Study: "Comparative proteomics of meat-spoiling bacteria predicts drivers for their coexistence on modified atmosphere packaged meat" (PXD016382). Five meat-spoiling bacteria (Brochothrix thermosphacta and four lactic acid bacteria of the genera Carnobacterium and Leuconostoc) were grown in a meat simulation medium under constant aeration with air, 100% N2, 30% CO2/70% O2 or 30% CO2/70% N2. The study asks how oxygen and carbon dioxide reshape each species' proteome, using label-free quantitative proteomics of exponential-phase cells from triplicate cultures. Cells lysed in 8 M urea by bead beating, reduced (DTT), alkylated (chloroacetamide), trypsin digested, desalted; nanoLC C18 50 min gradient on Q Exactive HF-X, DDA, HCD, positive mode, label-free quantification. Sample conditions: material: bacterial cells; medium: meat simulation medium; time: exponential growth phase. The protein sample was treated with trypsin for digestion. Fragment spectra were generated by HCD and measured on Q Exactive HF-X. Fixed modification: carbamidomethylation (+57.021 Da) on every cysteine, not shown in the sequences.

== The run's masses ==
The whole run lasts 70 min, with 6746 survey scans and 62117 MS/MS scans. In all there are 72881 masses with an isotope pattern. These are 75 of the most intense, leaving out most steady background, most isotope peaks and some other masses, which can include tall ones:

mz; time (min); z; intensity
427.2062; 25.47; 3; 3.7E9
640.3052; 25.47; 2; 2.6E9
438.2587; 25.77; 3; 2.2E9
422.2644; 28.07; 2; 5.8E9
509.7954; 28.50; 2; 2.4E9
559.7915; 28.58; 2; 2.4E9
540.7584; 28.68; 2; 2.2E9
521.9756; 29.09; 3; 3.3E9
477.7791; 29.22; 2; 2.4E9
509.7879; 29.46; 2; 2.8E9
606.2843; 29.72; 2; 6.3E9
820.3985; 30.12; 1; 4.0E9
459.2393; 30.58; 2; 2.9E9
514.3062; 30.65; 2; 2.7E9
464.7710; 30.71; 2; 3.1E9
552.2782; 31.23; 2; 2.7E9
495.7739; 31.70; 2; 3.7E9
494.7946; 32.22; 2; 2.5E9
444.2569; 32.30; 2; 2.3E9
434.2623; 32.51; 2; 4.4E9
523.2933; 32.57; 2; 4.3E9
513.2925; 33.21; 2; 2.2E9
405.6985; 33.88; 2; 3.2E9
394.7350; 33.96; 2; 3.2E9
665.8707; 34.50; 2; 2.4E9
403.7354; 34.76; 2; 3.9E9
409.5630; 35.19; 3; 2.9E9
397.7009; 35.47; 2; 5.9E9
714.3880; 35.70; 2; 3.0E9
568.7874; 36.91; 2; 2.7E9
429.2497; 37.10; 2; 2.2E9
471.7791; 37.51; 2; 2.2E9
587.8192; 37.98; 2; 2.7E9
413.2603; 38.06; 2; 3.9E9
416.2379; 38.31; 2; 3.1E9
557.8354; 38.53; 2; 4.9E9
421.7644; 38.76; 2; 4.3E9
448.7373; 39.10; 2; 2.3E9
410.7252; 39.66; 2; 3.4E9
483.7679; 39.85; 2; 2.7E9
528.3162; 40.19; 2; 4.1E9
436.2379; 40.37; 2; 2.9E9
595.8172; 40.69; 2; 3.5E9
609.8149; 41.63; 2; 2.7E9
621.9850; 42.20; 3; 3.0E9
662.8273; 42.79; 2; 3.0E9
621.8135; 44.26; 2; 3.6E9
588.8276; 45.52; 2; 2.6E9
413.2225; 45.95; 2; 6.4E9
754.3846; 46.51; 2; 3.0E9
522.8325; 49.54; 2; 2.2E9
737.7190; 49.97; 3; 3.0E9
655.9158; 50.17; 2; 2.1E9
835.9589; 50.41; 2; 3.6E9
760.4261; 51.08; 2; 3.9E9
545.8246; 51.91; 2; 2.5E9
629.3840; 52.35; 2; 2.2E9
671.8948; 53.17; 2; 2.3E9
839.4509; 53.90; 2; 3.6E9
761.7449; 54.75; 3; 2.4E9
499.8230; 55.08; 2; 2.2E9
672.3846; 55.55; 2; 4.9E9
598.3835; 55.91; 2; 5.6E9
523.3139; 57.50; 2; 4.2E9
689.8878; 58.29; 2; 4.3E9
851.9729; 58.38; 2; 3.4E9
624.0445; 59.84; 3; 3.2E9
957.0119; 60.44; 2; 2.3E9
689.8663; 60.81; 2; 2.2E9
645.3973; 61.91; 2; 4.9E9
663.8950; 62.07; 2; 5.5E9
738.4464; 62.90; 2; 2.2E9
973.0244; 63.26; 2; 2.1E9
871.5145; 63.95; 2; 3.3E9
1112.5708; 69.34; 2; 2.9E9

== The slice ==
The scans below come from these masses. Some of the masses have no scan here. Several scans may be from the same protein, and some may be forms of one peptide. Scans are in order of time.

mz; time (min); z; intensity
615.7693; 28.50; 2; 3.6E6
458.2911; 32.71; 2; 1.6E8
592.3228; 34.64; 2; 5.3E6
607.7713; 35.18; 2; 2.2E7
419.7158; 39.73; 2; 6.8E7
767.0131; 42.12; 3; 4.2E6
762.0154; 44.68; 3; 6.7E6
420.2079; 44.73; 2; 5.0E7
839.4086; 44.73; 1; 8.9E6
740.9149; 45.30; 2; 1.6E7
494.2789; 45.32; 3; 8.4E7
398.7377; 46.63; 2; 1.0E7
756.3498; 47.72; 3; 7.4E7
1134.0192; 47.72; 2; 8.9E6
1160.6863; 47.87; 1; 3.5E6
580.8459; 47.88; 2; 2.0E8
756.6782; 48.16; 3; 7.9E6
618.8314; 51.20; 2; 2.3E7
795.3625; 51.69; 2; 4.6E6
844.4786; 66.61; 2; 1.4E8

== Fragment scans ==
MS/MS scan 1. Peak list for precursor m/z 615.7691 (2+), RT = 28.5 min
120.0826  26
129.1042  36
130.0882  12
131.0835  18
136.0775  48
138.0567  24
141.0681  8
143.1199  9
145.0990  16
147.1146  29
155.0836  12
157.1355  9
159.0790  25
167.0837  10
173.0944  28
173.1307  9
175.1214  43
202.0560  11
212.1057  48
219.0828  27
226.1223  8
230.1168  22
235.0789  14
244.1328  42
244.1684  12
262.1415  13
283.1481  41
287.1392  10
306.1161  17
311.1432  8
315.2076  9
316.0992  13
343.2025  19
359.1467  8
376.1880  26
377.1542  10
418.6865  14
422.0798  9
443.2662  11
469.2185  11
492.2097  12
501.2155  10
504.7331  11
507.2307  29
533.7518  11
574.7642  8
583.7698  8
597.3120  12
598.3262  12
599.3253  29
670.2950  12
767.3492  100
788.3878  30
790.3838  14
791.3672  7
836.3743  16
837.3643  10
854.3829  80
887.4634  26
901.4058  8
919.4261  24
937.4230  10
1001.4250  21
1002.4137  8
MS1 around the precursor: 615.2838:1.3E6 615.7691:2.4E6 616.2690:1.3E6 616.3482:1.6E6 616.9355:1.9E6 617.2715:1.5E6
Candidate peptides: {"ASAM[+15.9949]SPYMNDK": "secure"}
Source protein: Tyrosine decarboxylase (tdc, A0AAW8R8H0)
Fragment assignments: 147.1146 y1 +K, 262.1415 y2 +D, 376.1880 y3 +N, 507.2307 y4 +M, 670.2950 y5 +Y, 767.3492 y6 +P, 854.3829 y7 +S, 1001.4250 y8 +M[+15.9949], 501.2155 y8^2, 159.0790 b2 +AS, 230.1168 b3 +A, 377.1542 b4 +M[+15.9949], 129.1042 y1-H2O, 130.0882 y1-NH3, 244.1328 y2-H2O, 836.3743 y7-H2O, 837.3643 y7-NH3, 418.6865 y7-H2O^2, 937.4230 y8-CH4SO, 492.2097 y8-H2O^2, 141.0681 b2-H2O, 212.1057 b3-H2O, 359.1467 b4-H2O, 131.0835 a2, 583.7698 prec-CH4SO^2, 219.0828 internal-AM[+15.9949], 235.0789 internal-M[+15.9949]S, 306.1161 internal-SAM[+15.9949], 136.0775 immonium Y

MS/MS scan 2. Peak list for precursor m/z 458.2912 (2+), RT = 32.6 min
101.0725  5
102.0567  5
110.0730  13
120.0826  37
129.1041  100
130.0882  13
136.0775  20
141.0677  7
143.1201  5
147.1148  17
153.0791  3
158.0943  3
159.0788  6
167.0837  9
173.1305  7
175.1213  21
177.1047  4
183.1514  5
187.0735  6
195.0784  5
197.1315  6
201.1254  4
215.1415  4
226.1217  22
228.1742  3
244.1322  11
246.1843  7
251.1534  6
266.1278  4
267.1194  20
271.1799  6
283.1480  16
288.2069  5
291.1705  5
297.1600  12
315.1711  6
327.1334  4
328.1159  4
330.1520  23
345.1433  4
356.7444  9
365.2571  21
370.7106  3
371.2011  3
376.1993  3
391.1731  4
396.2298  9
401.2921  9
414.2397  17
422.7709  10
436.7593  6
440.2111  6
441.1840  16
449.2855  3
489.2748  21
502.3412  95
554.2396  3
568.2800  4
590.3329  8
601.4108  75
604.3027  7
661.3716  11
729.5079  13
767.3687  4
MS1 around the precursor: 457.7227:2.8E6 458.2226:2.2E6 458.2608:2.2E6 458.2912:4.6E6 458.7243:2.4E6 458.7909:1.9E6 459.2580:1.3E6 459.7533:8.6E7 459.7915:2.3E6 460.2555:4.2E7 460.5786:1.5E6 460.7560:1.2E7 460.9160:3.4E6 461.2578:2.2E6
Candidate peptides: {"ADKVTILR": "secure"}
Source protein: Tyrosine decarboxylase (tdc, A0AAW8R8H0)
Fragment assignments: 175.1213 y1 +R, 288.2069 y2 +L, 401.2921 y3 +I, 502.3412 y4 +T, 601.4108 y5 +V, 729.5079 y6 +K, 365.2571 y6^2, 422.7709 y7^2 +D, 187.0735 b2 +AD, 315.1711 b3 +K, 414.2397 b4 +V, 158.0943 y1-NH3, 271.1799 y2-NH3, 356.7444 y6-NH3^2, 297.1600 b3-H2O, 396.2298 b4-H2O, 159.0788 a2, 449.2855 prec-H2O^2
Further peaks fit a co-eluting peptide: FYDPTSGK, 2+, precursor 457.72. Ions: 147.1148 y1, 291.1705 y3, 489.2748 y5, 604.3027 y6, 767.3687 y7

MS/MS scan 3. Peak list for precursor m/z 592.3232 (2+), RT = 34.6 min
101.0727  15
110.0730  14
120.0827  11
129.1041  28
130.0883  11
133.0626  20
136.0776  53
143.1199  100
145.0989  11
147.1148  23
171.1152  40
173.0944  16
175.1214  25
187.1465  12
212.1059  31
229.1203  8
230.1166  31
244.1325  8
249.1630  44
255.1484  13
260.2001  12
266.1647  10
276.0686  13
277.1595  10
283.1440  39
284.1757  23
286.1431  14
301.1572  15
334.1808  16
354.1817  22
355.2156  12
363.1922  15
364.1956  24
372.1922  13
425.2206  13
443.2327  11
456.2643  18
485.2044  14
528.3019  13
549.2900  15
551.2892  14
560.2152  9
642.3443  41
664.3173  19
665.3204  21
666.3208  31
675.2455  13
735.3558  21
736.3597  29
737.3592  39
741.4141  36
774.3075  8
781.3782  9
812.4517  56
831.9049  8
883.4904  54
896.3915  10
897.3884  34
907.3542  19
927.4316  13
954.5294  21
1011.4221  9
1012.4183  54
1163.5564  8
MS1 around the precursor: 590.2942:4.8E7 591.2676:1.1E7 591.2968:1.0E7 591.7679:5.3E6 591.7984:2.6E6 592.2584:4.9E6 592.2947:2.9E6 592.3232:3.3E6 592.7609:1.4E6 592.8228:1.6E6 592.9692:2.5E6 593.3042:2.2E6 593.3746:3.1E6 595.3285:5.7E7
Candidate peptides: {"GATAAAVWTAHK": "secure"}
Source protein: Tyrosine decarboxylase (tdc, A0AAW8R8H0)
Fragment assignments: 147.1148 y1 +K, 284.1757 y2 +H, 355.2156 y3 +A, 456.2643 y4 +T, 642.3443 y5 +W, 741.4141 y6 +V, 812.4517 y7 +A, 883.4904 y8 +A, 954.5294 y9 +A, 230.1166 b3 +GAT, 301.1572 b4 +A, 372.1922 b5 +A, 443.2327 b6 +A, 129.1041 y1-H2O, 130.0883 y1-NH3, 266.1647 y2-H2O, 212.1059 b3-H2O, 283.1440 b4-H2O, 354.1817 b5-H2O, 425.2206 b6-H2O, 101.0727 a2, 244.1325 internal-ATA, 110.0730 immonium H

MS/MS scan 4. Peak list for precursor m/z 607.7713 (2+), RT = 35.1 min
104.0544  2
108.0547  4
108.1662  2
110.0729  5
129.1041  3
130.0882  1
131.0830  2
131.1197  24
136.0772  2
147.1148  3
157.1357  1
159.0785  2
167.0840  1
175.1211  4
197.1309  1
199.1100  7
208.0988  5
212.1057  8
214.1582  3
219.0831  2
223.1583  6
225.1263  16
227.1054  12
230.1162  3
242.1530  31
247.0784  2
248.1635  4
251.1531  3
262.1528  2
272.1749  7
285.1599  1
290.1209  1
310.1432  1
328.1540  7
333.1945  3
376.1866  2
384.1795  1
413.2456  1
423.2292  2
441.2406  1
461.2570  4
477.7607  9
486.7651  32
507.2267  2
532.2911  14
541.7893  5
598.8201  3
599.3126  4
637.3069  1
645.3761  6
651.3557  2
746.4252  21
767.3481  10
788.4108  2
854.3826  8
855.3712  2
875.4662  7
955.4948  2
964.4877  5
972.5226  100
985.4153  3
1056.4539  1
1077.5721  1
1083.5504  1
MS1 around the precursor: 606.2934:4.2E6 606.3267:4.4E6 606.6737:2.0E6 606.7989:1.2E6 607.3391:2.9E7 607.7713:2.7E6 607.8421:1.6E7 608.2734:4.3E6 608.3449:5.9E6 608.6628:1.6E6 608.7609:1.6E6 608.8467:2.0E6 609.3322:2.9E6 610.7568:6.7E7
Relative to scan 1, this peptide measures about 16.00 Da lighter. Shared peaks include scan 1's b2, b3, y1, y3, y4, y6 and y7. Shifted by that mass: scan 1's y8 to 985.4153.
Candidate peptides: {"ASAMSPYMNDK": "probable"}
Source protein: Tyrosine decarboxylase (tdc, A0AAW8R8H0)
Fragment assignments: 147.1148 y1 +K, 376.1866 y3 +ND, 507.2267 y4 +M, 767.3481 y6 +PY, 384.1795 y6^2, 854.3826 y7 +S, 985.4153 y8 +M, 1056.4539 y9 +A, 159.0785 b2 +AS, 230.1162 b3 +A, 129.1041 y1-H2O, 130.0882 y1-NH3, 212.1057 b3-H2O, 131.0830 a2, 104.0544 immonium M, 136.0772 immonium Y
Further peaks fit a co-eluting peptide: IQPETIAQASR, 2+, precursor 607.34. Ions: 175.1211 y1, 242.1530 b2, 262.1528 y2, 333.1945 y3, 532.2911 y5, 645.3761 y6, 746.4252 y7, 875.4662 y8, 972.5226 y9

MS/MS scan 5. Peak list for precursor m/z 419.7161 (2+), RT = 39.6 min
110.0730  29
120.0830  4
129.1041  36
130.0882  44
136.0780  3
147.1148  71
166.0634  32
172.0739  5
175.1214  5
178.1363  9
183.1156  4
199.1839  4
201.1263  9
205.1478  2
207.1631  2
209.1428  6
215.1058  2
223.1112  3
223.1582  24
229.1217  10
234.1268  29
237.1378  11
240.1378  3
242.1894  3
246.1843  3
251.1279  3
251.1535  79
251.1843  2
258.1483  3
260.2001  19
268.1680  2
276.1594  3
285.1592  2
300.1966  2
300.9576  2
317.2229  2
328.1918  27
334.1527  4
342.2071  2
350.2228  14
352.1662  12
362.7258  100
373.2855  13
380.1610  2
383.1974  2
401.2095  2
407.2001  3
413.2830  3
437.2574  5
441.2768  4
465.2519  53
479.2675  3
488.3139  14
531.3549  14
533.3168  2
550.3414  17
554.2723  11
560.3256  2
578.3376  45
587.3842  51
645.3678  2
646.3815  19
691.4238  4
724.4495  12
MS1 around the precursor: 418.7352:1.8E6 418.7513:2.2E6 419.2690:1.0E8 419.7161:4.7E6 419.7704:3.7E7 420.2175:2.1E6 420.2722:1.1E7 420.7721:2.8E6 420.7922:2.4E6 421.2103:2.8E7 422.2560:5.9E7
Candidate peptides: {"NGIFMEK": "uncertain"}
Source protein: Tyrosine decarboxylase (tdc, A0AAW8R8H0), if the peptide is right
Fragment assignments: 147.1148 y1 +K, 276.1594 y2 +E, 407.2001 y3 +M, 554.2723 y4 +F, 172.0739 b2 +NG, 285.1592 b3 +I, 129.1041 y1-H2O, 130.0882 y1-NH3, 258.1483 y2-H2O, 120.0830 immonium F
Further peaks fit a co-eluting peptide: LHVDIIK, 2+, precursor 419.27. Ions: 251.1535 b2, 260.2001 y2, 350.2228 b3, 373.2855 y3, 465.2519 b4, 488.3139 y4, 578.3376 b5, 587.3842 y5, 691.4238 b6, 724.4495 y6

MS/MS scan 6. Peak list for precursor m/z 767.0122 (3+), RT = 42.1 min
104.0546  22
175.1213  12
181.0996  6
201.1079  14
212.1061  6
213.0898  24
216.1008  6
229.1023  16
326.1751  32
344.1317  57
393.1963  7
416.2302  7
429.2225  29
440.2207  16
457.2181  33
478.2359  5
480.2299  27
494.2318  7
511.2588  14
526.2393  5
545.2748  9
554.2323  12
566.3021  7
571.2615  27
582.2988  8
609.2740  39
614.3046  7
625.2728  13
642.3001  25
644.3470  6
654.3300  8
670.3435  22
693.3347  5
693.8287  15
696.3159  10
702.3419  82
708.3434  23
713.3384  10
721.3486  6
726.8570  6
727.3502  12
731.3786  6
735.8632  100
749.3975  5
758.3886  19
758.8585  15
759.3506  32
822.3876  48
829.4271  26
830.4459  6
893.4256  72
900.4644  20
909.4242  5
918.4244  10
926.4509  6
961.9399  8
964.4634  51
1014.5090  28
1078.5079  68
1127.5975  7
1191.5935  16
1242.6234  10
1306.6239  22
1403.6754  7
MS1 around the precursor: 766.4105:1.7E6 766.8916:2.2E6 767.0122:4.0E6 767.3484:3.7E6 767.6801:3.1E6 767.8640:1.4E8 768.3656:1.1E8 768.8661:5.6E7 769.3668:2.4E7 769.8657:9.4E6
Candidate peptides: {"ASAM[+15.9949]SPYM[+15.9949]NDKEVFDEYAAK": "uncertain"}
Source protein: Tyrosine decarboxylase (tdc, A0AAW8R8H0), if the peptide is right
Fragment assignments: 696.3159 y6, 918.4244 y15^2, 961.9399 y16^2 +S, 909.4242 y15-H2O^2, 212.1061 b3-H2O, 104.0546 immonium M

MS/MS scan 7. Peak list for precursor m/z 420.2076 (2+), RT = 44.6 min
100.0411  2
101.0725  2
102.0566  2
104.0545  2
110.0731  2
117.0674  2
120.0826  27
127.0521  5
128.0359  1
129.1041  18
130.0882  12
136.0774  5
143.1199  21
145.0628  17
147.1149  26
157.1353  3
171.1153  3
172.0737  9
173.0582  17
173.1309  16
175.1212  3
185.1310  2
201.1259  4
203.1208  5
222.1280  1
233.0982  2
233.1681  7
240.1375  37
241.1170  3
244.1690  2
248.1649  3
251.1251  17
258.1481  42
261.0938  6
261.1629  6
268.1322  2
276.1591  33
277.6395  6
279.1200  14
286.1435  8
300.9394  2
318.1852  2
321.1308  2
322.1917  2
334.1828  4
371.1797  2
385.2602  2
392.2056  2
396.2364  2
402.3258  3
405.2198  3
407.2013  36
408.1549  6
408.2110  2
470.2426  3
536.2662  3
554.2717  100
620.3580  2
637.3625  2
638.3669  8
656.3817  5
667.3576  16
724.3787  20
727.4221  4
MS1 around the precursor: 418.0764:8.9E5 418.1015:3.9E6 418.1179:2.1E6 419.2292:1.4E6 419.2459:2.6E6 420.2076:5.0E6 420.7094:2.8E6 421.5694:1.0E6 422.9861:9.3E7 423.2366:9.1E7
Candidate peptides: {"N[+0.9840]GIFMEK": "secure"}
Source protein: Tyrosine decarboxylase (tdc, A0AAW8R8H0)
Fragment assignments: 147.1149 y1 +K, 276.1591 y2 +E, 407.2013 y3 +M, 554.2717 y4 +F, 277.6395 y4^2, 667.3576 y5 +I, 334.1828 y5^2, 724.3787 y6 +G, 173.0582 b2 +N[+0.9840]G, 286.1435 b3 +I, 129.1041 y1-H2O, 130.0882 y1-NH3, 536.2662 y4-H2O, 268.1322 b3-H2O, 145.0628 a2, 258.1481 a3, 143.1199 internal-GI-CO, 171.1153 internal-GI, 233.0982 internal-ME-CO, 233.1681 internal-IF-CO, 251.1251 internal-FM-CO, 261.0938 internal-ME, 261.1629 internal-IF, 279.1200 internal-FM, 318.1852 internal-GIF, 392.2056 internal-IFM, 102.0566 immonium E, 104.0545 immonium M, 120.0826 immonium F

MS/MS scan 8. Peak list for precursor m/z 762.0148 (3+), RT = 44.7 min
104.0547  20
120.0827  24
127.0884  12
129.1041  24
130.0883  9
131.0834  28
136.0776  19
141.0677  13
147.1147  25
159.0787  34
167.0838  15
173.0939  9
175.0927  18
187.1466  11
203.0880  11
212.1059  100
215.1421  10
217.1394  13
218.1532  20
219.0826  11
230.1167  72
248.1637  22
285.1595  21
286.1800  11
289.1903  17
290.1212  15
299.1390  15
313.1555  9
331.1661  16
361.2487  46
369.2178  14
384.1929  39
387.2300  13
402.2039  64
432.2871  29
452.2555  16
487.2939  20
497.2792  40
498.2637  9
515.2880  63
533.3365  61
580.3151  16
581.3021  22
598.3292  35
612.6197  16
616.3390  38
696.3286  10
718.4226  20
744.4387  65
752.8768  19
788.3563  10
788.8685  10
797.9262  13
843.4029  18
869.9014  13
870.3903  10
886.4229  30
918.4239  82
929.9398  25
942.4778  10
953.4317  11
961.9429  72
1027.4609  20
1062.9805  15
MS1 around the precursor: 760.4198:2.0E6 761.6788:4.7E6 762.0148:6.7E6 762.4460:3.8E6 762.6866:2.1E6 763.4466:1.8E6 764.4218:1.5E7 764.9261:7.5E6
Candidate peptides: {"ASAMSPYM[+15.9949]NDKEVFDEYAAK via the M+1 peak": "secure"}
Source protein: Tyrosine decarboxylase (tdc, A0AAW8R8H0)
Fragment assignments: 147.1147 y1 +K, 218.1532 y2 +A, 289.1903 y3 +A, 452.2555 y4 +Y, 581.3021 y5 +E, 696.3286 y6 +D, 843.4029 y7 +F, 942.4778 y8 +V, 788.3563 y13^2, 869.9014 y14^2 +Y, 918.4239 y15^2 +P, 961.9429 y16^2 +S, 1027.4609 y17^2 +M, 1062.9805 y18^2 +A, 159.0787 b2 +AS, 230.1167 b3 +A, 129.1041 y1-H2O, 130.0883 y1-NH3, 886.4229 y15-CH4SO^2, 929.9398 y16-CH4SO^2, 953.4317 y16-NH3^2, 141.0677 b2-H2O, 212.1059 b3-H2O, 131.0834 a2, 175.0927 internal-AM-CO, 203.0880 internal-AM, 219.0826 internal-MS, 290.1212 internal-SAM, 104.0547 immonium M, 120.0827 immonium F, 136.0776 immonium Y

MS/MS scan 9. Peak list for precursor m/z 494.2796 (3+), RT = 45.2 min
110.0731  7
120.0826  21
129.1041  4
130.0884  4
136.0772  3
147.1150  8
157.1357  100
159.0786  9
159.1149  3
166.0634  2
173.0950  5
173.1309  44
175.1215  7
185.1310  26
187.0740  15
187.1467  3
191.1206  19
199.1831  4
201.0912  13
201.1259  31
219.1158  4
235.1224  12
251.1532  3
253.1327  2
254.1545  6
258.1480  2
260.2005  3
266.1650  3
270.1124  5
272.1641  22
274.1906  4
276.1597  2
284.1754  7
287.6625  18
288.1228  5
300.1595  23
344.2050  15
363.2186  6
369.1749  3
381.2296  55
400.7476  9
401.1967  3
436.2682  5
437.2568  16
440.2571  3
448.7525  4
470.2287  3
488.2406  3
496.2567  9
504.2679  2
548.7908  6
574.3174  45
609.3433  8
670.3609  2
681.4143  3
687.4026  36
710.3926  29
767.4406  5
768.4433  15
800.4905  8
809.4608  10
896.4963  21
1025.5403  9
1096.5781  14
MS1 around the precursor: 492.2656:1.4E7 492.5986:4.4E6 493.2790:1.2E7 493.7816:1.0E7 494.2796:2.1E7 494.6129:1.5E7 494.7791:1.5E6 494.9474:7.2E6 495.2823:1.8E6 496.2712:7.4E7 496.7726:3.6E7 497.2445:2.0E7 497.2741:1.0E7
Candidate peptides: {"AISLAESVTIDPHK": "secure"}
Source protein: Tyrosine decarboxylase (tdc, A0AAW8R8H0)
Fragment assignments: 147.1150 y1 +K, 284.1754 y2 +H, 381.2296 y3 +P, 191.1206 y3^2, 496.2567 y4 +D, 609.3433 y5 +I, 710.3926 y6 +T, 809.4608 y7 +V, 896.4963 y8 +S, 448.7525 y8^2, 1025.5403 y9 +E, 1096.5781 y10 +A, 548.7908 y10^2, 185.1310 b2 +AI, 272.1641 b3 +S, 129.1041 y1-H2O, 130.0884 y1-NH3, 266.1650 y2-H2O, 363.2186 y3-H2O, 504.2679 y9-H2O^2, 254.1545 b3-H2O, 157.1357 a2, 173.0950 internal-AE-CO, 173.1309 internal-IS-CO, 201.0912 internal-AE, 201.1259 internal-IS, 235.1224 internal-PH, 270.1124 internal-AES-H2O, 288.1228 internal-AES, 110.0731 immonium H

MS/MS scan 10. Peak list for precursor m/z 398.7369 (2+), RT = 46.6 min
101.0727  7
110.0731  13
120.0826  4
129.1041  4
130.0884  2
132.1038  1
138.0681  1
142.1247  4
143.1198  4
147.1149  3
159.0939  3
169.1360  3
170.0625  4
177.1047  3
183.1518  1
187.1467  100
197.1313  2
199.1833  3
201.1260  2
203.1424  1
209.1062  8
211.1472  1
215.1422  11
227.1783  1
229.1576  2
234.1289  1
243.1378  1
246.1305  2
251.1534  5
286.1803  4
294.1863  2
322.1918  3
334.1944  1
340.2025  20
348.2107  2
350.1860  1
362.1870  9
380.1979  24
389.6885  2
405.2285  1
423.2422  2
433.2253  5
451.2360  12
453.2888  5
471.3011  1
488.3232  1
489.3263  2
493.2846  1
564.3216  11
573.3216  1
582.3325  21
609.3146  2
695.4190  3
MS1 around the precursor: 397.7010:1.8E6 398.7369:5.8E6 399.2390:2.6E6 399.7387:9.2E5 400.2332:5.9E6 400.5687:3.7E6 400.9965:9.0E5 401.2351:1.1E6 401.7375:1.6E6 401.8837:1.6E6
Candidate peptides: {"TIELHAL": "uncertain", "TIEIHAL": "uncertain"}
These differ only by I and L, which have the same mass.
Source protein: Tyrosine decarboxylase (tdc, A0AAW8R8H0)
Fragment assignments (top candidate): 132.1038 y1 +L, 203.1424 y2 +A, 340.2025 y3 +H, 453.2888 y4 +L, 582.3325 y5 +E, 695.4190 y6 +I, 348.2107 y6^2, 215.1422 b2 +TI, 322.1918 y3-H2O, 564.3216 y5-H2O, 197.1313 b2-H2O, 187.1467 a2, 209.1062 internal-HA, 243.1378 internal-IE, 251.1534 internal-LH, 362.1870 internal-ELH-H2O, 380.1979 internal-ELH, 451.2360 internal-ELHA, 493.2846 internal-IELH, 110.0731 immonium H

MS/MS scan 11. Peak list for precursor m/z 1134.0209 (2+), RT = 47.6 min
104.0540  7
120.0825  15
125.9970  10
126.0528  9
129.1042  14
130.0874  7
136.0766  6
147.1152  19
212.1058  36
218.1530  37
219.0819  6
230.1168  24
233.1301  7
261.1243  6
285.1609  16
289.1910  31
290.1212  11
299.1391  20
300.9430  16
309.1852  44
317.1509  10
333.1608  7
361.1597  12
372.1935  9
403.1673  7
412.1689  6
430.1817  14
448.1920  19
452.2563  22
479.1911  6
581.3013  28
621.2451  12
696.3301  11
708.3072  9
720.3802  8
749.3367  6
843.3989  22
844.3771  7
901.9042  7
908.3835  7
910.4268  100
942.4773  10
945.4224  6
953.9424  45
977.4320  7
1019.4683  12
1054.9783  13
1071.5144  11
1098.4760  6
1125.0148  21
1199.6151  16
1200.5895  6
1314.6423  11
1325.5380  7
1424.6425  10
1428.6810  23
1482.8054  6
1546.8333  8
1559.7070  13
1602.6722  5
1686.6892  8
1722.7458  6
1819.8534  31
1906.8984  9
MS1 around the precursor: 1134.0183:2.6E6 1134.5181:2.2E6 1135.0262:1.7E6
Relative to scan 4, this peptide measures about 1052.50 Da heavier. Shared peaks include scan 4's b3 and y1. Shifted by that mass, divided by the ion's charge: scan 4's y3 to 1428.6810 (y12 here), y4 to 1559.7070 (y13 here), y6 to 1819.8534 (y15 here), y6^2 to 910.4268 (y15^2 here), y7 to 1906.8984 (y16 here).
Candidate peptides: {"ASAMSPYMNDKEVFDEYAAK": "secure"}
Source protein: Tyrosine decarboxylase (tdc, A0AAW8R8H0)
Fragment assignments: 147.1152 y1 +K, 218.1530 y2 +A, 289.1910 y3 +A, 452.2563 y4 +Y, 581.3013 y5 +E, 696.3301 y6 +D, 843.3989 y7 +F, 942.4773 y8 +V, 1071.5144 y9 +E, 1199.6151 y10 +K, 1314.6423 y11 +D, 1428.6810 y12 +N, 1559.7070 y13 +M, 1819.8534 y15 +PY, 910.4268 y15^2, 1906.8984 y16 +S, 953.9424 y16^2, 1019.4683 y17^2 +M, 1054.9783 y18^2 +A, 230.1168 b3 +ASA, 361.1597 b4 +M, 448.1920 b5 +S, 708.3072 b7 +PY, 1424.6425 b13, 908.3835 b16^2 +FDE, 129.1042 y1-H2O, 130.0874 y1-NH3, 901.9042 y15-NH3^2, 945.4224 y16-NH3^2, 212.1058 b3-H2O, 430.1817 b5-H2O, 333.1608 a4, 1125.0148 prec-H2O^2, 219.0819 internal-MS, 290.1212 internal-SAM, 621.2451 internal-PYMND, 749.3367 internal-PYMNDK, 104.0540 immonium M, 120.0825 immonium F, 136.0766 immonium Y

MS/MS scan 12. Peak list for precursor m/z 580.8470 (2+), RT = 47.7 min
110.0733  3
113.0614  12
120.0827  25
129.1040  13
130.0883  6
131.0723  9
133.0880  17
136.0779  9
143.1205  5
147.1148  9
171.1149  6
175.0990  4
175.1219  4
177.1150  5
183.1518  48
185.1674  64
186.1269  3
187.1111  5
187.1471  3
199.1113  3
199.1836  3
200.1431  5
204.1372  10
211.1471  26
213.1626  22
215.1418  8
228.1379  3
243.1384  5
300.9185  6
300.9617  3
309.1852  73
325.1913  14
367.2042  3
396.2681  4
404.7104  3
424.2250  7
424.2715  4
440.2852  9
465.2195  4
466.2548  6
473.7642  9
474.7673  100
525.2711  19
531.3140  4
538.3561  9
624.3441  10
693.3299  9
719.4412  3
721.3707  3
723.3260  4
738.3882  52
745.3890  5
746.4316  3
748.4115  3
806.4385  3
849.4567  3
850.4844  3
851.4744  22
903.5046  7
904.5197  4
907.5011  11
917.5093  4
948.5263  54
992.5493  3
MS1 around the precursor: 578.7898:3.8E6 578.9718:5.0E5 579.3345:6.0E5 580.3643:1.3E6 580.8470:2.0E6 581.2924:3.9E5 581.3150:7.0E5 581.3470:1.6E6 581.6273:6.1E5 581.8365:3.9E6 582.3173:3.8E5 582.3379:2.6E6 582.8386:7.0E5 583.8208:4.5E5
Candidate peptides: {"VLPLNVTGYGK": "secure"}
Source protein: Tyrosine decarboxylase (tdc, A0AAW8R8H0)
Fragment assignments: 147.1148 y1 +K, 204.1372 y2 +G, 367.2042 y3 +Y, 424.2250 y4 +G, 525.2711 y5 +T, 624.3441 y6 +V, 738.3882 y7 +N, 851.4744 y8 +L, 948.5263 y9 +P, 474.7673 y9^2, 531.3140 y10^2 +L, 213.1626 b2 +VL, 129.1040 y1-H2O, 130.0883 y1-NH3, 186.1269 y2-H2O, 187.1111 y2-NH3, 466.2548 y9-NH3^2, 185.1674 a2, 183.1518 internal-LP-CO, 200.1431 internal-LN-CO, 211.1471 internal-LP, 228.1379 internal-LN, 325.1913 internal-PLN, 136.0779 immonium Y

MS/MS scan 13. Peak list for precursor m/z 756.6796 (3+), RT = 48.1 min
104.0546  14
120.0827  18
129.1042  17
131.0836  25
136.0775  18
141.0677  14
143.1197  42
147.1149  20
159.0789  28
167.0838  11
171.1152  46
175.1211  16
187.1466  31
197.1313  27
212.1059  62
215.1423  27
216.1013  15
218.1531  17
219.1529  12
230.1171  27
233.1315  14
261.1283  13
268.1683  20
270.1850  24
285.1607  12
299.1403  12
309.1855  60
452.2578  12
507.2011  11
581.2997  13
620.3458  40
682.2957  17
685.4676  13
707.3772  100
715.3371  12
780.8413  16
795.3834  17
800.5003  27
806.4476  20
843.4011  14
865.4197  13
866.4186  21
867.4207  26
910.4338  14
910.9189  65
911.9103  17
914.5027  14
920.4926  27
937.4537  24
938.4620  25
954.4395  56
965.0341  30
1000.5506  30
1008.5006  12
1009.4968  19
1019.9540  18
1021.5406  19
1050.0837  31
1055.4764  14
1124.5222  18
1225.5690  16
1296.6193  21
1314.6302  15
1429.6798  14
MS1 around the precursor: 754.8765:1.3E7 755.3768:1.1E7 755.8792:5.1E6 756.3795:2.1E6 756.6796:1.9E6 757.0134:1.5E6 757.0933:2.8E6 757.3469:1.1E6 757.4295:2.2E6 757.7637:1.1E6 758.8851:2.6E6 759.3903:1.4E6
Against scan 11, this peptide measures about 0.99 Da heavier. Recurring here: that scan's b3, y1, y2, y4, y5, y7 and y11. Moved by the same mass, divided by the ion's charge: scan 11's y12 to 1429.6798, y15^2 to 910.9189, y16^2 to 954.4395, y17^2 to 1019.9540, y18^2 to 1055.4764.
Candidate peptides: {"ASAMSPYMN[+0.9840]DKEVFDEYAAK": "secure"}
Source protein: Tyrosine decarboxylase (tdc, A0AAW8R8H0)
Fragment assignments: 147.1149 y1 +K, 218.1531 y2 +A, 452.2578 y4 +YA, 581.2997 y5 +E, 843.4011 y7 +FD, 1314.6302 y11, 1429.6798 y12 +N[+0.9840], 715.3371 y12^2, 910.9189 y15^2 +PYM, 954.4395 y16^2 +S, 1019.9540 y17^2 +M, 1055.4764 y18^2 +A, 159.0789 b2 +AS, 230.1171 b3 +A, 129.1042 y1-H2O, 1296.6193 y11-H2O, 141.0677 b2-H2O, 212.1059 b3-H2O, 131.0836 a2, 507.2011 internal-PYMN[+0.9840], 104.0546 immonium M, 120.0827 immonium F, 136.0775 immonium Y

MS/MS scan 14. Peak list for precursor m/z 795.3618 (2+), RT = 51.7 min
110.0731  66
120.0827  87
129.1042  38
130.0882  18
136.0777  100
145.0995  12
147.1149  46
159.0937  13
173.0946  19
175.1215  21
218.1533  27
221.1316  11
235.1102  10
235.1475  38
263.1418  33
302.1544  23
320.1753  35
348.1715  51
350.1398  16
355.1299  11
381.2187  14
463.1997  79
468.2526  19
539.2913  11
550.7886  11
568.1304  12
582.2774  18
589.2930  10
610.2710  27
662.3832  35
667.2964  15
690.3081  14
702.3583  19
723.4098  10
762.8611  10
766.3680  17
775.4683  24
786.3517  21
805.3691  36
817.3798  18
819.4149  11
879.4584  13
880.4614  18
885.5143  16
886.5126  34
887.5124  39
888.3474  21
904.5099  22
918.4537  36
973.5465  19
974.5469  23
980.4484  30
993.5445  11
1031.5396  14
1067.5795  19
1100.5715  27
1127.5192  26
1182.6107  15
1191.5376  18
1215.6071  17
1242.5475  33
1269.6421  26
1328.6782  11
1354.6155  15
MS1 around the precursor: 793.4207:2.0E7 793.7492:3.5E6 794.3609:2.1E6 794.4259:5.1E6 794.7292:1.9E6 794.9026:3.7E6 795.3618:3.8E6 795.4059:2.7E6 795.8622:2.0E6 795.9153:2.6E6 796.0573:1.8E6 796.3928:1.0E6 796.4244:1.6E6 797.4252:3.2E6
Candidate peptides: {"LN[-17.0265]HDFYDYASYAK": "favoured"}
Source protein: Tyrosine decarboxylase (tdc, A0AAW8R8H0), if the peptide is right
Fragment assignments: 147.1149 y1 +K, 218.1533 y2 +A, 381.2187 y3 +Y, 468.2526 y4 +S, 539.2913 y5 +A, 702.3583 y6 +Y, 817.3798 y7 +D, 980.4484 y8 +Y, 1127.5192 y9 +F, 1242.5475 y10 +D, 690.3081 y11^2 +H, 348.1715 b3 +LN[-17.0265]H, 463.1997 b4 +D, 610.2710 b5 +F, 129.1042 y1-H2O, 130.0882 y1-NH3, 320.1753 a3, 582.2774 a5, 786.3517 prec-H2O^2, 235.1102 internal-YA, 350.1398 internal-DYA, 110.0731 immonium H, 120.0827 immonium F, 136.0777 immonium Y

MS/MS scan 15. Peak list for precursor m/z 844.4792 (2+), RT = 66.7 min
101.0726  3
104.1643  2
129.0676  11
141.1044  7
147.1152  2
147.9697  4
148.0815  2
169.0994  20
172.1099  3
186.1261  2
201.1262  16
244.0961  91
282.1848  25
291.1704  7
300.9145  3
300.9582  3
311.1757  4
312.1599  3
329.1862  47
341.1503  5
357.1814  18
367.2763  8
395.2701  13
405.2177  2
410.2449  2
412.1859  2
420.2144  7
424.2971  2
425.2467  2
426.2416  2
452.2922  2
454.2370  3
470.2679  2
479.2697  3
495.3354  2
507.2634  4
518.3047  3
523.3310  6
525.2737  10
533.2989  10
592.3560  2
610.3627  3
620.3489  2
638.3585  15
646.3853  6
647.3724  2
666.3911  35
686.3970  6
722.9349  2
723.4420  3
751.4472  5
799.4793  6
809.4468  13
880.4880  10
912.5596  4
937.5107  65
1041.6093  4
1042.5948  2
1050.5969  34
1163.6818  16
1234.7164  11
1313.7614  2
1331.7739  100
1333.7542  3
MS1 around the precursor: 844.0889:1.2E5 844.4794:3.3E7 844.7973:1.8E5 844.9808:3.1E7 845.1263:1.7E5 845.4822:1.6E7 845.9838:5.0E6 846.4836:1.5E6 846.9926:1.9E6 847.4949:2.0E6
Candidate peptides: {"GADIPALLGAYILEGSK": "secure"}
Source protein: Tyrosine decarboxylase (tdc, A0AAW8R8H0)
Fragment assignments: 147.1152 y1 +K, 291.1704 y3 +GS, 420.2144 y4 +E, 533.2989 y5 +L, 646.3853 y6 +I, 809.4468 y7 +Y, 880.4880 y8 +A, 937.5107 y9 +G, 1050.5969 y10 +L, 1163.6818 y11 +L, 1234.7164 y12 +A, 1331.7739 y13 +P, 666.3911 y13^2, 722.9349 y14^2 +I, 129.0676 b2 +GA, 244.0961 b3 +D, 357.1814 b4 +I, 454.2370 b5 +P, 525.2737 b6 +A, 638.3585 b7 +L, 751.4472 b8 +L, 1313.7614 y13-H2O, 507.2634 b6-H2O, 620.3489 b7-H2O, 101.0726 a2, 329.1862 a4, 426.2416 a5, 610.3627 a7, 141.1044 internal-PA-CO, 169.0994 internal-PA, 282.1848 internal-IPA, 395.2701 internal-IPAL, 405.2177 internal-LGAY, 452.2922 internal-PALLG, 523.3310 internal-PALLGA, 723.4420 y14^2 M+1

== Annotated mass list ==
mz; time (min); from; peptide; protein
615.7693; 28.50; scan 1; ASAM[+15.9949]SPYMNDK; tdc
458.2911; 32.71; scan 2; ADKVTILR; tdc
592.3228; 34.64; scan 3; GATAAAVWTAHK; tdc
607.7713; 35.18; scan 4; ASAMSPYMNDK; tdc
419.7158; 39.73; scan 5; NGIFMEK (uncertain); tdc, if the peptide is right
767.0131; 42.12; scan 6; ASAM[+15.9949]SPYM[+15.9949]NDKEVFDEYAAK (uncertain); tdc, if the peptide is right
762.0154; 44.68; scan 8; ASAMSPYM[+15.9949]NDKEVFDEYAAK via the M+1 peak; tdc
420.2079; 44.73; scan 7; N[+0.9840]GIFMEK; tdc
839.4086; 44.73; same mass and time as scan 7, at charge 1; N[+0.9840]GIFMEK; tdc
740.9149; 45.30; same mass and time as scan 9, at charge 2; AISLAESVTIDPHK; tdc
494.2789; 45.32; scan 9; AISLAESVTIDPHK; tdc
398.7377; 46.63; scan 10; TIELHAL (I or L uncertain); tdc
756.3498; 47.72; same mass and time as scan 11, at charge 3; ASAMSPYMNDKEVFDEYAAK; tdc
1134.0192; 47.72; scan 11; ASAMSPYMNDKEVFDEYAAK; tdc
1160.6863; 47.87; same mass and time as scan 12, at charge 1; VLPLNVTGYGK; tdc
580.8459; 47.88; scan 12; VLPLNVTGYGK; tdc
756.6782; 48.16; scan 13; ASAMSPYMN[+0.9840]DKEVFDEYAAK; tdc
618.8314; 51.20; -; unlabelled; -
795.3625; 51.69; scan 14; LN[-17.0265]HDFYDYASYAK (uncertain); tdc, if the peptide is right
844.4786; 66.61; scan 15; GADIPALLGAYILEGSK; tdc

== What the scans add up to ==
- Scans 1, 2, 3, 4, 7, 8, 9, 10, 11, 12, 13 and 15: 9 peptides of Tyrosine decarboxylase (tdc, A0AAW8R8H0). These scans cover residues 358-364, 378-391, 424-440, 442-464, 491-497 and 576-603 of its 620 residues. Scans 5, 6 and 14 may belong here too.